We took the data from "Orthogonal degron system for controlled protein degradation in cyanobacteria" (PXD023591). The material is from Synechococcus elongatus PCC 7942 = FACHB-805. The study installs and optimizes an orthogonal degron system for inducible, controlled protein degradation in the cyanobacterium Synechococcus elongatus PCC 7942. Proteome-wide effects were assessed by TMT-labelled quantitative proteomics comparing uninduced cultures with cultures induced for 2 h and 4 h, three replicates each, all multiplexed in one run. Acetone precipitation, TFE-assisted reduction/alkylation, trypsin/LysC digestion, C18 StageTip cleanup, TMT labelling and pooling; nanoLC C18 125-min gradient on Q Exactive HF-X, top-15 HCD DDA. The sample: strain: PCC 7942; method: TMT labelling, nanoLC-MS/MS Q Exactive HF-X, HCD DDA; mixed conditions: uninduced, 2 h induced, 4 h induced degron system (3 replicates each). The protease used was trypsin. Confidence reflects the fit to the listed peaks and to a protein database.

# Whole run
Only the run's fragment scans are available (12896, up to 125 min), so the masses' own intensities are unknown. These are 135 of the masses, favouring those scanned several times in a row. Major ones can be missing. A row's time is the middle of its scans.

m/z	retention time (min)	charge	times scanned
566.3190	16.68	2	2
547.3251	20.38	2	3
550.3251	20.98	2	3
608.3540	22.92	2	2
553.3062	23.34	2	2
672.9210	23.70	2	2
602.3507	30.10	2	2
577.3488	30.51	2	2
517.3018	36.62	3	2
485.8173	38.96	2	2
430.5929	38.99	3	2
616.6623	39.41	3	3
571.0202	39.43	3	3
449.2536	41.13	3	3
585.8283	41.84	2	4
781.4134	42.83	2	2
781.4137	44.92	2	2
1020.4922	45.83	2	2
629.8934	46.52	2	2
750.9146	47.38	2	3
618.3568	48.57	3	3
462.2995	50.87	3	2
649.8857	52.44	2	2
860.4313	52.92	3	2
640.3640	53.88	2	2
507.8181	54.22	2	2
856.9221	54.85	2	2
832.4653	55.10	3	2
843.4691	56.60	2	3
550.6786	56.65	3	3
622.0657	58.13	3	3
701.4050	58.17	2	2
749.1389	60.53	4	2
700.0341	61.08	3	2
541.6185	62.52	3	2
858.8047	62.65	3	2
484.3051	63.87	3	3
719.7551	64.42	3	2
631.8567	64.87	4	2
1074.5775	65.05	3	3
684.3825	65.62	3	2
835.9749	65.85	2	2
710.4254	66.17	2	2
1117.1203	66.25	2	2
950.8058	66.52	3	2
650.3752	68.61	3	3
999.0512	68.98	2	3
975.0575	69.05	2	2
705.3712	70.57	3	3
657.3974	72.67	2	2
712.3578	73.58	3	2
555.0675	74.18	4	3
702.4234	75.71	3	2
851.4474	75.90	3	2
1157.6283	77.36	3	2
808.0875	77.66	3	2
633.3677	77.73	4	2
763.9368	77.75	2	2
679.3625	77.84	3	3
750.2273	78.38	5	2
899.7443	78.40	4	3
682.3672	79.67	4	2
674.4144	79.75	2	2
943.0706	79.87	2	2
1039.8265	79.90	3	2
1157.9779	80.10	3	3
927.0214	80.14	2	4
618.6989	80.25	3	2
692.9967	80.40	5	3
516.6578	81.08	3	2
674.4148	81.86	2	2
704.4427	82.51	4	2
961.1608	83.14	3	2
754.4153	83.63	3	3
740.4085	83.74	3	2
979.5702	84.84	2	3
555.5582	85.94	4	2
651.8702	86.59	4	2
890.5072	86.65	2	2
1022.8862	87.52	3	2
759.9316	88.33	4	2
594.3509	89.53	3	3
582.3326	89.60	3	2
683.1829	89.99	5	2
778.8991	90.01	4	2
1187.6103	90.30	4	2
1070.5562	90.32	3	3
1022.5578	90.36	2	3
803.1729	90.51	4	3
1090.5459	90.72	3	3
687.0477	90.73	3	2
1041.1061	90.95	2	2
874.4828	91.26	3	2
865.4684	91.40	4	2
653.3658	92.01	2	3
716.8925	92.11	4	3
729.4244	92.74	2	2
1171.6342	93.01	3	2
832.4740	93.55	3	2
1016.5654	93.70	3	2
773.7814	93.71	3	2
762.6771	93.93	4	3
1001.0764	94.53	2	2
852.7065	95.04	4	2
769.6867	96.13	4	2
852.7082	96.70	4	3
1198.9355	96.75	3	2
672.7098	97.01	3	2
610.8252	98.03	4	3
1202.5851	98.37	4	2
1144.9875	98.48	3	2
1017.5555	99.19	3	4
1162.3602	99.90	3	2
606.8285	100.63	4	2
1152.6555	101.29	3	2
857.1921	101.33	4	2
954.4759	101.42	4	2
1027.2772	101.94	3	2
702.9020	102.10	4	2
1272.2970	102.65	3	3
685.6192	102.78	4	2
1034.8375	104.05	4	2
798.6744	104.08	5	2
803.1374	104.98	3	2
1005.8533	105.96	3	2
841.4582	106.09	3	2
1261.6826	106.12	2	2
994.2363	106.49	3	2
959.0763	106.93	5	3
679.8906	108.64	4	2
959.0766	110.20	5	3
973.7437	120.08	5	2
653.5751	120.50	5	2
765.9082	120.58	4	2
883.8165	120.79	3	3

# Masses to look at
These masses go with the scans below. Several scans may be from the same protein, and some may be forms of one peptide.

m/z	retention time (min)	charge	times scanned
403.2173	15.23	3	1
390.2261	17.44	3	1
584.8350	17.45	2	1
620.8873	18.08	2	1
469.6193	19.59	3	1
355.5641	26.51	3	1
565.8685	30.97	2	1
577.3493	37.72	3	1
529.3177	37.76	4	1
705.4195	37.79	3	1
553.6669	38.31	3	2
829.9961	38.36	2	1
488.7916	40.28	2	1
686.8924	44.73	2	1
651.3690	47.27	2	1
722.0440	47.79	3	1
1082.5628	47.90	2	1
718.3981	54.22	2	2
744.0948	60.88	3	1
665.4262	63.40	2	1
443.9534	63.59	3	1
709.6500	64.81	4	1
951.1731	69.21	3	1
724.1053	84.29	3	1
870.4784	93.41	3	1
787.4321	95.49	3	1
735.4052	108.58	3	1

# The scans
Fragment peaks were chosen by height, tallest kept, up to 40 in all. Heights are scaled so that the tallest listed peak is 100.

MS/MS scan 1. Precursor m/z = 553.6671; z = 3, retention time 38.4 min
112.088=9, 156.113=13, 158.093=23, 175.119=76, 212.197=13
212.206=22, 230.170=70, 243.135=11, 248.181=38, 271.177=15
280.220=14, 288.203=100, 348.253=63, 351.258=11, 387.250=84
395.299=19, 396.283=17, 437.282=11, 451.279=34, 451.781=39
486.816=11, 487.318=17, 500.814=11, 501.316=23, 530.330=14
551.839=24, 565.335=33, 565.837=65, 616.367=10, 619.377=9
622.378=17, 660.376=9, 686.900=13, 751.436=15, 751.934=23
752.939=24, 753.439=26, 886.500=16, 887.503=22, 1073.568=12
Assigned peaks: 175.119 y1, 288.203 y2, 530.330 y4, 886.500 y7, 387.250 b3++, 451.279 b4++, 500.814 b5++, 565.335 b6++, 158.093 y1-NH3, 271.177 y2-NH3, 112.088 R-NH3 immonium, 230.170 cleaved tag, 451.781 b4++ 13C
Top candidate: [+229.1629]-K[+229.1629]ADQVELEIR
Confidence: high, 99%

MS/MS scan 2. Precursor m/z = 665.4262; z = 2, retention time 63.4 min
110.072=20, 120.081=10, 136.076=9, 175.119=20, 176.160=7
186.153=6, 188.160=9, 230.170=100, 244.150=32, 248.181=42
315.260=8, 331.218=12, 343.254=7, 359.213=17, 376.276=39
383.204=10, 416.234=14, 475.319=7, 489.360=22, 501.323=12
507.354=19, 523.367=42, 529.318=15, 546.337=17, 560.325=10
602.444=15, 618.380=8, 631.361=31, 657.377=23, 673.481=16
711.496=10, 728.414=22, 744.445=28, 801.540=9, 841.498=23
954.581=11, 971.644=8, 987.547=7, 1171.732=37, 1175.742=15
Assigned peaks: 376.276 y1, 489.360 y2, 602.444 y3, 673.481 y4, 801.540 y5, 971.644 y7, 359.213 b1, 416.234 b2, 529.318 b3, 657.377 b4, 728.414 b5, 841.498 b6, 954.581 b7, 331.218 a1, 501.323 a3, 230.170 cleaved tag
Top candidate: [+229.1629]-EGLQALLK[+229.1629]
Confidence: high, 99%

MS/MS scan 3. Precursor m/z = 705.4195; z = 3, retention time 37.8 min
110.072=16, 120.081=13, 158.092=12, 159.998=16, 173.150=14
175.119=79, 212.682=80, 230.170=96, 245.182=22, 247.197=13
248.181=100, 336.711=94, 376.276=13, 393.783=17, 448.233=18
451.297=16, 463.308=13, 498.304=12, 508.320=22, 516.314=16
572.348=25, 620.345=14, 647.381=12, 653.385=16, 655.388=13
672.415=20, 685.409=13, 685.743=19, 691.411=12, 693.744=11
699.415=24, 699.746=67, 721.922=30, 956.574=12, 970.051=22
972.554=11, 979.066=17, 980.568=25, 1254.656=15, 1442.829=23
Assigned peaks: 175.119 y1, 672.415 y5, 336.711 y5++, 451.297 b4++, 508.320 b5++, 572.348 b7++, 1442.829 b10, 721.922 b10++, 158.092 y1-NH3, 655.388 y5-NH3, 699.415 parent-H2O+++, 699.746 parent-NH3+++, 498.304 int IRVE, 230.170 cleaved tag
Top candidate: [+229.1629]-K[+229.1629]NLSNAGIADIRVER
Confidence: fairly high, 90%

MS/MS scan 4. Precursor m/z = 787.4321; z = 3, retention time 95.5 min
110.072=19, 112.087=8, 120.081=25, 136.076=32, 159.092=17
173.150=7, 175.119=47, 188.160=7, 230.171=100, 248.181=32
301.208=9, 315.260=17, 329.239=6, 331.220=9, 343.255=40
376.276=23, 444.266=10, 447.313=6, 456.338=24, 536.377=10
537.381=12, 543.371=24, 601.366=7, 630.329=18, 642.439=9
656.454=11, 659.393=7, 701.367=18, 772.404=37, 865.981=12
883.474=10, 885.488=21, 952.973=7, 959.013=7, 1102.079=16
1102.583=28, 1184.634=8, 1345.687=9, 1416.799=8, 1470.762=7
Assigned peaks: 175.119 y1, 331.220 y2, 865.981 y15++, 959.013 y17++, 329.239 b1, 444.266 b2, 630.329 b4, 701.367 b5, 772.404 b6, 885.488 b7, 1184.634 b10, 883.474 y7-NH3, 1345.687 y11-NH3, 112.087 R-NH3 immonium, 136.076 Y immonium, 230.171 cleaved tag
Top candidate: [+229.1629]-VDADAALLGEYIAQQLERR
Confidence: high, 99%

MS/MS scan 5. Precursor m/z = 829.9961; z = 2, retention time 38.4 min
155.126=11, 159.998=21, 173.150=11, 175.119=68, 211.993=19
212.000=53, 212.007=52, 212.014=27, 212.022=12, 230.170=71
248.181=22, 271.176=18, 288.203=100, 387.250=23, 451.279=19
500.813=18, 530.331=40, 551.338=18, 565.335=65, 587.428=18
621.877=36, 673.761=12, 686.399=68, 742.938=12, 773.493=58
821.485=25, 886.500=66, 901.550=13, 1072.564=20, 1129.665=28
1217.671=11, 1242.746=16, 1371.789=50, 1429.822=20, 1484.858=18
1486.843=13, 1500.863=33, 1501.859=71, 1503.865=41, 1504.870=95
Same neutral mass as scan 1, in a different charge state and at about the same time. Shared peaks include scan 1's b5++, b6++, y1, y2, y4 and y7.
Assigned peaks: 175.119 y1, 288.203 y2, 530.331 y4, 886.500 y7, 1072.564 y9, 587.428 b1, 773.493 b3, 901.550 b4, 500.813 b5++, 1129.665 b6, 565.335 b6++, 1242.746 b7, 621.877 b7++, 1371.789 b8, 686.399 b8++, 742.938 b9++, 271.176 y2-NH3, 821.485 parent-NH3++, 230.170 cleaved tag
Top candidate: [+229.1629]-K[+229.1629]ADQVELEIR
Confidence: high, 99%

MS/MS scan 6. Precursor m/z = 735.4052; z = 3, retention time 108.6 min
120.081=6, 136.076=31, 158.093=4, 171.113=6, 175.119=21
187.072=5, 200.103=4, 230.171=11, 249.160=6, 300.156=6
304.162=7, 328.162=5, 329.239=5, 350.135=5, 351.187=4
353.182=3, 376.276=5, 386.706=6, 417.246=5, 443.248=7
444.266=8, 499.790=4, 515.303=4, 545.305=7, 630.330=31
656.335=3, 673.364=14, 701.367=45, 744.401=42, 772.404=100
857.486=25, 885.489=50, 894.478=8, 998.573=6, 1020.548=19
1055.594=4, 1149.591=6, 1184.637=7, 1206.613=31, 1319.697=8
Relative to scan 4, the neutral mass is about 156.08 Da lighter. Recurring here: scan 4's b1, b2, b4, b5, b6, b7, b10 and y1.
Assigned peaks: 175.119 y1, 304.162 y2, 417.246 y3, 545.305 y4, 673.364 y5, 744.401 y6, 857.486 y7, 1020.548 y8, 1149.591 y9, 1206.613 y10, 1319.697 y11, 329.239 b1, 444.266 b2, 515.303 b3, 630.330 b4, 701.367 b5, 772.404 b6, 885.489 b7, 998.573 b8, 1055.594 b9, 1184.637 b10, 158.093 y1-NH3, 656.335 y5-NH3, 171.113 int LG, 187.072 int DA, 200.103 int AQ, 300.156 int LGE, 328.162 int AQQ, 350.135 int GEY, 136.076 Y immonium, 230.171 cleaved tag
Top candidate: [+229.1629]-VDADAALLGEYIAQQLER
Confidence: fairly high, 90%

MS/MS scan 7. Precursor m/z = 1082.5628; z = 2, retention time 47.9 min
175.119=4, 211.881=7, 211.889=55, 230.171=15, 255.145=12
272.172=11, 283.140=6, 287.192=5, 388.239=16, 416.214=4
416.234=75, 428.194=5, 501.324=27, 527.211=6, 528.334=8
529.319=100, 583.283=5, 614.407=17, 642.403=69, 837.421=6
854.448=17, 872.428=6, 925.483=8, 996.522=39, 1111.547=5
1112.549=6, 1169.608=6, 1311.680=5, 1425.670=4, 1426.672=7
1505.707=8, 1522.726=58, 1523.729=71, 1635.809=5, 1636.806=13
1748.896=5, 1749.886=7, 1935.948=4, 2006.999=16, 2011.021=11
Assigned peaks: 175.119 y1, 272.172 y2, 854.448 y8, 925.483 y9, 996.522 y10, 1111.547 y11, 1425.670 y14, 1522.726 y15, 1635.809 y16, 1748.896 y17, 287.192 b1, 416.234 b2, 529.319 b3, 642.403 b4, 255.145 y2-NH3, 837.421 y8-NH3, 1505.707 y15-NH3, 388.239 a2, 501.324 a3, 614.407 a4, 283.140 int PGQ, 527.211 int PGQED, 583.283 int PSNVGQ, 230.171 cleaved tag, 1112.549 y11 13C, 1426.672 y14 13C, 1523.729 y15 13C, 1749.886 y17 13C
Top candidate: [+229.1629]-GEIIPGQEDAAPSNVGQPR
Confidence: high, 99%

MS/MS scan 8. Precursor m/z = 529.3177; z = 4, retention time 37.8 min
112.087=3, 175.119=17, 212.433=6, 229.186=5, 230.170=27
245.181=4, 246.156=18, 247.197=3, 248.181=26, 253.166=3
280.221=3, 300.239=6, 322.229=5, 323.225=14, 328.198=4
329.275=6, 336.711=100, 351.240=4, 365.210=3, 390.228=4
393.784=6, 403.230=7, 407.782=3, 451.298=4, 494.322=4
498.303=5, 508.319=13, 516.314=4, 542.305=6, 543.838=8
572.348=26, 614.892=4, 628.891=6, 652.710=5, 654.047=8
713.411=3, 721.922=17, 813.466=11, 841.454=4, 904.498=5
The same neutral mass as scan 3, in a different charge state and at about the same time. Shared peaks include that scan's b4++, b5++, b7++, b10++, y1 and y5++.
Assigned peaks: 175.119 y1, 403.230 y3, 336.711 y5++, 351.240 b2++, 407.782 b3++, 451.298 b4++, 508.319 b5++, 543.838 b6++, 572.348 b7++, 628.891 b8++, 721.922 b10++, 542.305 y4-NH3, 328.198 y5-NH3++, 841.454 y7-NH3, 713.411 b10-NH3++, 498.303 int IRVE, 112.087 R-NH3 immonium, 230.170 cleaved tag
Top candidate: [+229.1629]-K[+229.1629]NLSNAGIADIRVER
Confidence: high, 99%

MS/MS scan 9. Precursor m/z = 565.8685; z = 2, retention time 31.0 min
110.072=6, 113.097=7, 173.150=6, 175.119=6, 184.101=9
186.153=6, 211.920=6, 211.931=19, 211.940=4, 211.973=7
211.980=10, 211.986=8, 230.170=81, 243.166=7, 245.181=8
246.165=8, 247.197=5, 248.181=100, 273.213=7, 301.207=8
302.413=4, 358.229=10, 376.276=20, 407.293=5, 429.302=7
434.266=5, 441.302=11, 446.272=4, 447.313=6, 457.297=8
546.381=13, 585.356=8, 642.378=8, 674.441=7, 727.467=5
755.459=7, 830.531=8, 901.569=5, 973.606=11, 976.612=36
Assigned peaks: 376.276 y1, 546.381 y3, 674.441 y4, 830.531 y6, 301.207 b1, 358.229 b2, 457.297 b3, 585.356 b4, 642.378 b5, 755.459 b6, 273.213 a1, 429.302 a3, 727.467 a6, 230.170 cleaved tag
Top candidate: [+229.1629]-AGVQGIK[+229.1629]
Confidence: high, 99%

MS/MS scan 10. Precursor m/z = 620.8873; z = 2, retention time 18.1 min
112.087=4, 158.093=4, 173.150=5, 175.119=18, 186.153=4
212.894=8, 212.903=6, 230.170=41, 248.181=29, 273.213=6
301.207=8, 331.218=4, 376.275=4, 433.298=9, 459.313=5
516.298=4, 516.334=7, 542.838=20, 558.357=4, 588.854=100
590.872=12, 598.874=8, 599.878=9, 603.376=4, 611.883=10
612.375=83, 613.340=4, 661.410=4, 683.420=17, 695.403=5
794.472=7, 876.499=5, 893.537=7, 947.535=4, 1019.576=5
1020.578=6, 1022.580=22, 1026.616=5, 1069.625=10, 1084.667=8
Assigned peaks: 175.119 y1, 683.420 y7, 331.218 b1, 558.357 b3, 158.093 y1-NH3, 695.403 b5-NH3, 794.472 b6-NH3, 893.537 b7-NH3, 611.883 parent-H2O++, 612.375 parent-NH3++, 112.087 R-NH3 immonium, 230.170 cleaved tag
Top candidate: [+229.1629]-TARPGVVVGR
Confidence: fairly high, 90%

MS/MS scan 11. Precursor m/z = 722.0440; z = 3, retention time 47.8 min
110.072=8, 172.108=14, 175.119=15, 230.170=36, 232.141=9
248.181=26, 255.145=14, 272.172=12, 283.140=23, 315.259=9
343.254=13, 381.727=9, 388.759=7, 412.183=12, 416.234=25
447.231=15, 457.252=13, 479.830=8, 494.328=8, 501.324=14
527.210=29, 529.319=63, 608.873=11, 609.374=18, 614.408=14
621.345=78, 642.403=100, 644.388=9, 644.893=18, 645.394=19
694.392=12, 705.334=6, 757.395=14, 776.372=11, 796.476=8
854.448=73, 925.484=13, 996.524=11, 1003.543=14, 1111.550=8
Same neutral mass as scan 7, in a different charge state and at about the same time. Shared peaks include scan 7's b3, b4, y1, y2, y8, y9, y10 and y11.
Assigned peaks: 175.119 y1, 272.172 y2, 457.252 y4, 757.395 y7, 854.448 y8, 925.484 y9, 996.524 y10, 1111.550 y11, 416.234 b2, 529.319 b3, 642.403 b4, 796.476 b6, 255.145 y2-NH3, 501.324 a3, 614.408 a4, 283.140 int PGQ, 412.183 int PGQE, 527.210 int PGQED, 230.170 cleaved tag
Top candidate: [+229.1629]-GEIIPGQEDAAPSNVGQPR
Confidence: high, 99%

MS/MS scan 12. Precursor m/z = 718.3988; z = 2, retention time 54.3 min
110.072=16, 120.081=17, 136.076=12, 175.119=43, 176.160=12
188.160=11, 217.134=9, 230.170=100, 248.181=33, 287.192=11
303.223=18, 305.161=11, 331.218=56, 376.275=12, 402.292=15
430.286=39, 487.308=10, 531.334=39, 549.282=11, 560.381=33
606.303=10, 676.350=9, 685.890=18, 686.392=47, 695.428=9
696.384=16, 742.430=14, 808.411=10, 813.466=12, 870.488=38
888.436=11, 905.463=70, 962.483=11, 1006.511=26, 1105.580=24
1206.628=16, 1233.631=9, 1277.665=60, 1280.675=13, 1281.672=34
Assigned peaks: 175.119 y1, 808.411 y8, 905.463 y9, 1006.511 y10, 1105.580 y11, 331.218 b1, 430.286 b2, 531.334 b3, 742.430 b6, 813.466 b7, 870.488 b8, 305.161 y2-NH3, 549.282 y4-NH3, 606.303 y5-NH3, 888.436 y9-NH3, 303.223 a1, 402.292 a2, 120.081 F immonium, 230.170 cleaved tag
Top candidate: [+229.1629]-TVTPGGAGPFFR
Confidence: high, 99%

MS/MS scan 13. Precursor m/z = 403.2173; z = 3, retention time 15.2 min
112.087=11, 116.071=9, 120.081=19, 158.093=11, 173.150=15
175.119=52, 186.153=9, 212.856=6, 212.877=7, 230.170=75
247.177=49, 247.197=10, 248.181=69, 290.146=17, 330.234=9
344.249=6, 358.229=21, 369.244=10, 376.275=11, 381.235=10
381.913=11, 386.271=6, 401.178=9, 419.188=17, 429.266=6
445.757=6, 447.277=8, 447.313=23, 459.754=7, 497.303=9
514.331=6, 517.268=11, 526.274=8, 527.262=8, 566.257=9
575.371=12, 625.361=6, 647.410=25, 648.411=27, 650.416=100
Assigned peaks: 175.119 y1, 290.146 y2, 419.188 y3, 566.257 y4, 386.271 b1, 514.331 b2, 459.754 b5++, 517.268 b6++, 158.093 y1-NH3, 401.178 y3-H2O, 497.303 b2-NH3, 625.361 b3-NH3, 112.087 R-NH3 immonium, 120.081 F immonium, 230.170 cleaved tag
Top candidate: [+229.1629]-RQQFEDR
Confidence: high, 99%

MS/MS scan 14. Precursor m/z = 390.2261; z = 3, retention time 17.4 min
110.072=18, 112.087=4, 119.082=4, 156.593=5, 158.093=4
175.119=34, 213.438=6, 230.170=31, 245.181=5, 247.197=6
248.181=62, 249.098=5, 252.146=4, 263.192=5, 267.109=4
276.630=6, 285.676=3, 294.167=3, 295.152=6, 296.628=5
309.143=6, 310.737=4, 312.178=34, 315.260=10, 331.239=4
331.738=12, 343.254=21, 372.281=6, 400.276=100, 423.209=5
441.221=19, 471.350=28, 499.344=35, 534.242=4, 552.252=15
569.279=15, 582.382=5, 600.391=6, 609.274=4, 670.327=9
Assigned peaks: 175.119 y1, 312.178 y2, 156.593 y2++, 441.221 y3, 569.279 y4, 670.327 y5, 343.254 b1, 400.276 b2, 499.344 b3, 600.391 b4, 158.093 y1-NH3, 294.167 y2-H2O, 295.152 y2-NH3, 423.209 y3-H2O, 552.252 y4-NH3, 276.630 y4-NH3++, 582.382 b4-H2O, 315.260 a1, 372.281 a2, 471.350 a3, 249.098 int EH-H2O, 267.109 int EH, 110.072 H immonium, 112.087 R-NH3 immonium, 230.170 cleaved tag
Top candidate: [+229.1629]-LGVTQEHR
Confidence: high, 99%

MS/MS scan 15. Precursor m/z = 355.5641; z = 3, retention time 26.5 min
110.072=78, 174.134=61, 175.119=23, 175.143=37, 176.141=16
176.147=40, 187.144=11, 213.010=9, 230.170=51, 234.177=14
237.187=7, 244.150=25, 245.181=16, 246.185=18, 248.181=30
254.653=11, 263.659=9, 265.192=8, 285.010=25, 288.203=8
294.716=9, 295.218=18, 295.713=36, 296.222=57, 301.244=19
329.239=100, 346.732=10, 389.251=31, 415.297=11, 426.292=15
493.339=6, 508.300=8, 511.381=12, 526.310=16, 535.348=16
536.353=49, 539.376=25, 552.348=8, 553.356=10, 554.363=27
Assigned peaks: 175.119 y1, 288.203 y2, 389.251 y3, 526.310 y4, 263.659 y4++, 329.239 b1, 426.292 b2, 539.376 b3, 508.300 y4-H2O, 254.653 y4-H2O++, 301.244 a1, 511.381 a3, 110.072 H immonium, 230.170 cleaved tag
Top candidate: [+229.1629]-VPLHTLR
Confidence: high, 99%

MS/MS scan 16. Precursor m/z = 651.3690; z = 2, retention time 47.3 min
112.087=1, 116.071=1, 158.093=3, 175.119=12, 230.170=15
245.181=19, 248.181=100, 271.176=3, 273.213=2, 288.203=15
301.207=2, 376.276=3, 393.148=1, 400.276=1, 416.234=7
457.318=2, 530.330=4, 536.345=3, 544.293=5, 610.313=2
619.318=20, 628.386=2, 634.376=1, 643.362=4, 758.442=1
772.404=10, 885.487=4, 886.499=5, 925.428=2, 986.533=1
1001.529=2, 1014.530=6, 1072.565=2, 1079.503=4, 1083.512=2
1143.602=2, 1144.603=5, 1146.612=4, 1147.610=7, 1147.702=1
Against scan 5, the neutral mass is about 357.25 Da lighter. Recurring here: that scan's y1, y2, y4 and y7. Moved by the same mass: that scan's b3 to 416.234 (b2 here), b4 to 544.293 (b3 here), b6 to 772.404 (b5 here), b7 to 885.487 (b6 here), b8 to 1014.530 (b7 here).
Assigned peaks: 175.119 y1, 288.203 y2, 530.330 y4, 758.442 y6, 886.499 y7, 1001.529 y8, 301.207 b1, 416.234 b2, 544.293 b3, 643.362 b4, 772.404 b5, 885.487 b6, 1014.530 b7, 158.093 y1-NH3, 271.176 y2-NH3, 273.213 a1, 986.533 a7, 112.087 R-NH3 immonium, 230.170 cleaved tag
Top candidate: [+229.1629]-ADQVELEIR
Confidence: high, 99%

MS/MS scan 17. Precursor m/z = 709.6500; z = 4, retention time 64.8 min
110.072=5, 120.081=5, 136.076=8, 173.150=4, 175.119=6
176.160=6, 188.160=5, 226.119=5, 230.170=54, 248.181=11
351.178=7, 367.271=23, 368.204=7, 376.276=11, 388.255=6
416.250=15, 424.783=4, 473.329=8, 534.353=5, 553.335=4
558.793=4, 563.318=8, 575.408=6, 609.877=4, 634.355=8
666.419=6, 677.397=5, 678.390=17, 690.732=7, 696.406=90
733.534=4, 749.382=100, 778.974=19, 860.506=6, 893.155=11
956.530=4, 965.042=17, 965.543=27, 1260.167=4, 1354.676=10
Assigned peaks: 376.276 y1, 733.534 y2, 367.271 y2++, 424.783 y3++, 553.335 y5++, 609.877 y6++, 666.419 y7++, 778.974 y9++, 860.506 y10++, 696.406 y13+++, 416.250 b1, 563.318 b2, 634.355 b3, 749.382 b4, 558.793 b7++, 388.255 a1, 226.119 int PQ, 368.204 int PNR, 120.081 F immonium, 136.076 Y immonium, 230.170 cleaved tag
Top candidate: [+229.1629]-WFADPNRYPQLLQEDK[+229.1629]K[+229.1629]
Confidence: high, 99%

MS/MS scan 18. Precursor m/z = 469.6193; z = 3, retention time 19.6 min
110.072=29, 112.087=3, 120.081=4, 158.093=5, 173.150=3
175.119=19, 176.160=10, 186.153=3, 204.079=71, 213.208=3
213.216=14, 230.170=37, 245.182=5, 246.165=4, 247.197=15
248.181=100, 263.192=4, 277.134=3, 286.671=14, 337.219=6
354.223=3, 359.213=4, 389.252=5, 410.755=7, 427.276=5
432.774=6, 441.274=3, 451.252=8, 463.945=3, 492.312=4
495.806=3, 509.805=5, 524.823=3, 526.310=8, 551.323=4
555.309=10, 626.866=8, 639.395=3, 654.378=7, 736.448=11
Relative to scan 15, the neutral mass is about 342.17 Da heavier. Recurring here: that scan's y1, y3 and y4.
Assigned peaks: 175.119 y1, 389.252 y3, 526.310 y4, 639.395 y5, 736.448 y6, 524.823 y9++, 359.213 b1, 286.671 b3++, 441.274 b6++, 509.805 b7++, 158.093 y1-NH3, 555.309 b3-NH3, 654.378 b4-NH3, 551.323 b8-H2O++, 463.945 parent-NH3+++, 110.072 H immonium, 112.087 R-NH3 immonium, 230.170 cleaved tag
Top candidate: [+229.1629]-EGRVPLHTLR
Confidence: high, 99%

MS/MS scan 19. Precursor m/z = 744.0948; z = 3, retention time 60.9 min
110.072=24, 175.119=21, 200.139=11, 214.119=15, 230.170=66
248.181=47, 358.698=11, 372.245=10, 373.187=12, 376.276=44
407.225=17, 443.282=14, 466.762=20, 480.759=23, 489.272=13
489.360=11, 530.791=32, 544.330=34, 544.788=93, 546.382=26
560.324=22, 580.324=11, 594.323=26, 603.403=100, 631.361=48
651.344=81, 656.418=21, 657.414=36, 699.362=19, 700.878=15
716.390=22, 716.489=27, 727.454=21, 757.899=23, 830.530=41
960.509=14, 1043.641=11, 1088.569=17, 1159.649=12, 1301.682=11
Assigned peaks: 376.276 y1, 489.360 y2, 546.382 y3, 603.403 y4, 716.489 y5, 830.530 y6, 1043.641 y8, 716.390 b4, 358.698 b4++, 407.225 b5++, 960.509 b6, 480.759 b6++, 1088.569 b7, 544.788 b7++, 594.323 b8++, 1301.682 b9, 651.344 b9++, 700.878 b10++, 757.899 b11++, 699.362 b4-NH3, 214.119 int VN, 373.187 int QPF, 230.170 cleaved tag
Top candidate: [+229.1629]-RDSQPFQVNVNLGGLK[+229.1629]
Confidence: high, 99%

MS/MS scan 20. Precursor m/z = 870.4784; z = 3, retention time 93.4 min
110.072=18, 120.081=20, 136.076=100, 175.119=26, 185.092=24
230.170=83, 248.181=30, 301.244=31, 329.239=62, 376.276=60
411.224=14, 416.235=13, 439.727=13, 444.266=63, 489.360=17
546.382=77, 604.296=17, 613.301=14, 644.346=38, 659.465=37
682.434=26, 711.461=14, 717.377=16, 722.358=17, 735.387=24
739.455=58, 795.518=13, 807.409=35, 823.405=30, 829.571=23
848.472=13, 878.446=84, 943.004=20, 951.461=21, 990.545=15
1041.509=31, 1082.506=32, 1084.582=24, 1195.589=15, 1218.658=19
Assigned peaks: 376.276 y1, 489.360 y2, 546.382 y3, 659.465 y4, 829.571 y6, 416.235 b2, 644.346 b4, 807.409 b5, 878.446 b6, 1041.509 b7, 136.076 Y immonium, 230.170 cleaved tag
Top candidate: [+229.1629]-ADIDYAYTTATTTYGILGIK[+229.1629]
Confidence: high, 99%

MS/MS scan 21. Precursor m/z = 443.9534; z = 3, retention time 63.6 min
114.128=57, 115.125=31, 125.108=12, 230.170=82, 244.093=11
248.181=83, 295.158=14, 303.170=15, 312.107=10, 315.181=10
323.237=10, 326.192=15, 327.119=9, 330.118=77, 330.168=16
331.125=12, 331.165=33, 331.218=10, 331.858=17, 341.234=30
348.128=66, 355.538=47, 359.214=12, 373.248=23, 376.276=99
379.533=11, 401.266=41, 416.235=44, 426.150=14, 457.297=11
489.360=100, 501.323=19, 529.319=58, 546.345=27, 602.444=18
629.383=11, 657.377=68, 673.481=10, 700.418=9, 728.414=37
The same neutral mass as scan 2, in a different charge state and at about the same time. Recurring here: that scan's b2, b3, b4, b5, y1, y2, y3 and y4.
Assigned peaks: 376.276 y1, 489.360 y2, 602.444 y3, 673.481 y4, 359.214 b1, 416.235 b2, 529.319 b3, 657.377 b4, 728.414 b5, 331.218 a1, 501.323 a3, 629.383 a4, 700.418 a5, 230.170 cleaved tag
Top candidate: [+229.1629]-EGLQALLK[+229.1629]
Confidence: high, 99%

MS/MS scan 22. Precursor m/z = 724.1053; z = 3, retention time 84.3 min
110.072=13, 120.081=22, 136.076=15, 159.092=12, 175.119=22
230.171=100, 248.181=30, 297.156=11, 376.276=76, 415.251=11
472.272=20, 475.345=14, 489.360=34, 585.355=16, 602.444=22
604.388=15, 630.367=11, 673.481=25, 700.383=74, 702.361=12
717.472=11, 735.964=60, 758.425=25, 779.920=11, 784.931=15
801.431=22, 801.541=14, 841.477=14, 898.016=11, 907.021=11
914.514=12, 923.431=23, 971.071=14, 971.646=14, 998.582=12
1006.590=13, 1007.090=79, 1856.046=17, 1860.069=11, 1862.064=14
Against scan 21, this peptide measures about 840.46 Da heavier. The peaks in common include scan 21's y1, y2, y3 and y4.
Assigned peaks: 376.276 y1, 489.360 y2, 602.444 y3, 673.481 y4, 801.541 y5, 971.646 y7, 735.964 y11++, 415.251 b3, 472.272 b4, 585.355 b5, 700.383 b6, 801.431 b7, 914.514 b8, 784.931 b14++, 841.477 b15++, 898.016 b16++, 230.171 cleaved tag
Top candidate: [+229.1629]-GGAGIDTLREGLQALLK[+229.1629]
Confidence: high, 99%

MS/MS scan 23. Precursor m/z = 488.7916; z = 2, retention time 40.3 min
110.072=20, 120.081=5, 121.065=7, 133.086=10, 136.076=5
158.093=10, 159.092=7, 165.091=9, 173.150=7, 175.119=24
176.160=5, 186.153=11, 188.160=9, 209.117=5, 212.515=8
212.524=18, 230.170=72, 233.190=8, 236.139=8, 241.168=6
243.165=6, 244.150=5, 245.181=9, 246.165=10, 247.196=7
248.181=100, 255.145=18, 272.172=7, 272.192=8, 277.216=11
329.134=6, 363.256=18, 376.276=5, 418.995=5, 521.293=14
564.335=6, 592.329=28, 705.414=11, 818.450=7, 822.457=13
Assigned peaks: 175.119 y1, 272.172 y2, 521.293 b3, 592.329 b4, 705.414 b5, 158.093 y1-NH3, 255.145 y2-NH3, 564.335 a4, 120.081 F immonium, 230.170 cleaved tag
Top candidate: [+229.1629]-GSFALPR
Confidence: high, 99%

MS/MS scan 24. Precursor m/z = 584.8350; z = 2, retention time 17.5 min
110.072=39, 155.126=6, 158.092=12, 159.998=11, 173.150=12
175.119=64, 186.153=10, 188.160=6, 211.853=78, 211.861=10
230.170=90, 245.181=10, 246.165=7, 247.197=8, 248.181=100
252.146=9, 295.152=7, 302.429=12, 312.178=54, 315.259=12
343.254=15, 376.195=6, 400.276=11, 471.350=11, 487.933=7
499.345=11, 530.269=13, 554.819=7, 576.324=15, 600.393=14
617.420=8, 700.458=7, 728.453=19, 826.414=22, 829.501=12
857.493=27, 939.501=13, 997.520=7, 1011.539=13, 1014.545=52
The same neutral mass as scan 14, at another charge and at about the same time. Shared peaks include scan 14's b1, b2, b3, b4, y1 and y2.
Assigned peaks: 175.119 y1, 312.178 y2, 826.414 y7, 343.254 b1, 400.276 b2, 499.345 b3, 600.393 b4, 728.453 b5, 857.493 b6, 158.092 y1-NH3, 295.152 y2-NH3, 376.195 y6-H2O++, 315.259 a1, 471.350 a3, 700.458 a5, 829.501 a6, 576.324 parent-NH3++, 110.072 H immonium, 230.170 cleaved tag
Top candidate: [+229.1629]-LGVTQEHR
Confidence: high, 99%

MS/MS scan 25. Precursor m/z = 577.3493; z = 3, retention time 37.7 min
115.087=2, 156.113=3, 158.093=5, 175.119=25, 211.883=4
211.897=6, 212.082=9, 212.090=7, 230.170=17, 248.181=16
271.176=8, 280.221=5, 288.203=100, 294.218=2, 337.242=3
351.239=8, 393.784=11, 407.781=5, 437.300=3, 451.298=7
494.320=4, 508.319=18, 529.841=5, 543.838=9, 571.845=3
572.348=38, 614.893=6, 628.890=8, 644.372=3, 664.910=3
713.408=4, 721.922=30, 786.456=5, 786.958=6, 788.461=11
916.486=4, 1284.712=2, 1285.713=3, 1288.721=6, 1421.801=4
Compared with scan 3, this peptide measures about 384.21 Da lighter. The peaks in common include that scan's b4++, b5++, b7++, b10++ and y1. Shifted by that mass: that scan's y5 to 288.203 (y2 here).
Assigned peaks: 175.119 y1, 288.203 y2, 644.372 y6, 916.486 y9, 294.218 b1++, 351.239 b2++, 407.781 b3++, 451.298 b4++, 508.319 b5++, 543.838 b6++, 572.348 b7++, 628.890 b8++, 721.922 b10++, 158.093 y1-NH3, 271.176 y2-NH3, 713.408 b10-NH3++, 230.170 cleaved tag
Top candidate: [+229.1629]-K[+229.1629]NLSNAGIADIR
Confidence: high, 99%

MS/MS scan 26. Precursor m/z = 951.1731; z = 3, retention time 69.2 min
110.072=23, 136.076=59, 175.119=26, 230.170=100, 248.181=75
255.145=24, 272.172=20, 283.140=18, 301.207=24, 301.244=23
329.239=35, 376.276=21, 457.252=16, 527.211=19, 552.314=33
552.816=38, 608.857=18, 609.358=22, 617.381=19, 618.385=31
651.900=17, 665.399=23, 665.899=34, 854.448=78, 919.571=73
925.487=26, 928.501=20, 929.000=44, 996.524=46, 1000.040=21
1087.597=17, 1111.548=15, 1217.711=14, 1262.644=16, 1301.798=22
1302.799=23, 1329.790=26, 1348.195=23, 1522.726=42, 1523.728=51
Relative to scan 7, this peptide measures about 687.39 Da heavier. The peaks in common include scan 7's y1, y2, y8, y9, y10, y11 and y15. Moved by the same mass: that scan's b4 to 1329.790 (b9 here).
Assigned peaks: 175.119 y1, 272.172 y2, 457.252 y4, 854.448 y8, 925.487 y9, 996.524 y10, 1111.548 y11, 1522.726 y15, 329.239 b1, 552.314 b7++, 608.857 b8++, 1329.790 b9, 665.399 b9++, 928.501 b14++, 255.145 y2-NH3, 301.244 a1, 1301.798 a9, 283.140 int PGQ, 527.211 int PGQED, 230.170 cleaved tag, 552.816 b7++ 13C, 609.358 b8++ 13C, 665.899 b9++ 13C, 929.000 b14++ 13C, 1302.799 a9 13C, 1523.728 y15 13C
Top candidate: [+229.1629]-VWVFRGEIIPGQEDAAPSNVGQPR
Confidence: fairly high, 90%

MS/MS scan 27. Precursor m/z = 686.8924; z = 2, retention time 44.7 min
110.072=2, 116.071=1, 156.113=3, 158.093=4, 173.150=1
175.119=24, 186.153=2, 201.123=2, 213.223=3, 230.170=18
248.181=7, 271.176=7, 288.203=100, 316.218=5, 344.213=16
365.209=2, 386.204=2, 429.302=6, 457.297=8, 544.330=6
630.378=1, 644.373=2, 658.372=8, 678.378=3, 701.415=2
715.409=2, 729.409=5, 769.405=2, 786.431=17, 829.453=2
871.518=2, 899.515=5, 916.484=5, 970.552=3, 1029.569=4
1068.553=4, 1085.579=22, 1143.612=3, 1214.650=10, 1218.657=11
Against scan 25, the neutral mass is about 357.26 Da lighter. Recurring here: scan 25's y1, y2, y6 and y9.
Assigned peaks: 175.119 y1, 288.203 y2, 644.373 y6, 715.409 y7, 829.453 y8, 916.484 y9, 1029.569 y10, 344.213 b1, 457.297 b2, 544.330 b3, 658.372 b4, 729.409 b5, 786.431 b6, 899.515 b7, 970.552 b8, 1085.579 b9, 158.093 y1-NH3, 271.176 y2-NH3, 386.204 y3-NH3, 769.405 b6-NH3, 1068.553 b9-NH3, 316.218 a1, 429.302 a2, 630.378 a4, 701.415 a5, 871.518 a7, 678.378 parent-NH3++, 201.123 int LS, 230.170 cleaved tag
Top candidate: [+229.1629]-NLSNAGIADIR
Confidence: high, 99%

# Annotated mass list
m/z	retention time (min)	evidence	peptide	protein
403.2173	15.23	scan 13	[+229.1629]-RQQFEDR	rpsC
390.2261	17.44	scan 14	[+229.1629]-LGVTQEHR	rpsC
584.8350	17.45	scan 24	[+229.1629]-LGVTQEHR	rpsC
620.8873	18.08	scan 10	[+229.1629]-TARPGVVVGR	rpsC
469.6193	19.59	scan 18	[+229.1629]-EGRVPLHTLR	rpsC
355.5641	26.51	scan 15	[+229.1629]-VPLHTLR	rpsC
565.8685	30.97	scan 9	[+229.1629]-AGVQGIK[+229.1629]	rpsC
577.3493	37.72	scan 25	[+229.1629]-K[+229.1629]NLSNAGIADIR	rpsC
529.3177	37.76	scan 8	[+229.1629]-K[+229.1629]NLSNAGIADIRVER	rpsC
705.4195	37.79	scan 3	[+229.1629]-K[+229.1629]NLSNAGIADIRVER	rpsC
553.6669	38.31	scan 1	[+229.1629]-K[+229.1629]ADQVELEIR	rpsC
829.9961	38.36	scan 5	[+229.1629]-K[+229.1629]ADQVELEIR	rpsC
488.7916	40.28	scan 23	[+229.1629]-GSFALPR	Uncharacterized protein (Q31RH0)
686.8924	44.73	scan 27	[+229.1629]-NLSNAGIADIR	rpsC
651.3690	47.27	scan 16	[+229.1629]-ADQVELEIR	rpsC
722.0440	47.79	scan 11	[+229.1629]-GEIIPGQEDAAPSNVGQPR	rpsC
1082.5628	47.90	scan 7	[+229.1629]-GEIIPGQEDAAPSNVGQPR	rpsC
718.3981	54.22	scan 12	[+229.1629]-TVTPGGAGPFFR	Uncharacterized protein (Q31RH0)
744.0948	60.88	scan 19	[+229.1629]-RDSQPFQVNVNLGGLK[+229.1629]	Uncharacterized protein (Q31RH0)
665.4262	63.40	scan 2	[+229.1629]-EGLQALLK[+229.1629]	rpsC
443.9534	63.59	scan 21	[+229.1629]-EGLQALLK[+229.1629]	rpsC
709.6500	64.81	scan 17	[+229.1629]-WFADPNRYPQLLQEDK[+229.1629]K[+229.1629]	rpsC
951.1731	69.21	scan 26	[+229.1629]-VWVFRGEIIPGQEDAAPSNVGQPR	rpsC
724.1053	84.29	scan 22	[+229.1629]-GGAGIDTLREGLQALLK[+229.1629]	rpsC
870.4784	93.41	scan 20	[+229.1629]-ADIDYAYTTATTTYGILGIK[+229.1629]	rpsC
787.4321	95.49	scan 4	[+229.1629]-VDADAALLGEYIAQQLERR	rpsC
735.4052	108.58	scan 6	[+229.1629]-VDADAALLGEYIAQQLER	rpsC

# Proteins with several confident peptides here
- Scans 1, 2, 3, 4, 5, 6, 7, 8, 9, 10, 11, 13, 14, 15, 16, 17, 18, 20, 21, 22, 24, 25, 26 and 27: 19 peptides of Small ribosomal subunit protein uS3 (rpsC, Q31L13). These scans cover residues 12-19, 22-38, 45-96, 112-130, 147-153, 173-226 and 234-240 of its 244 residues.
- Scans 12, 19 and 23: 3 peptides of Uncharacterized protein (Synpcc7942_0317, Q31RH0). These scans cover residues 44-55, 105-111 and 123-138 of its 152 residues.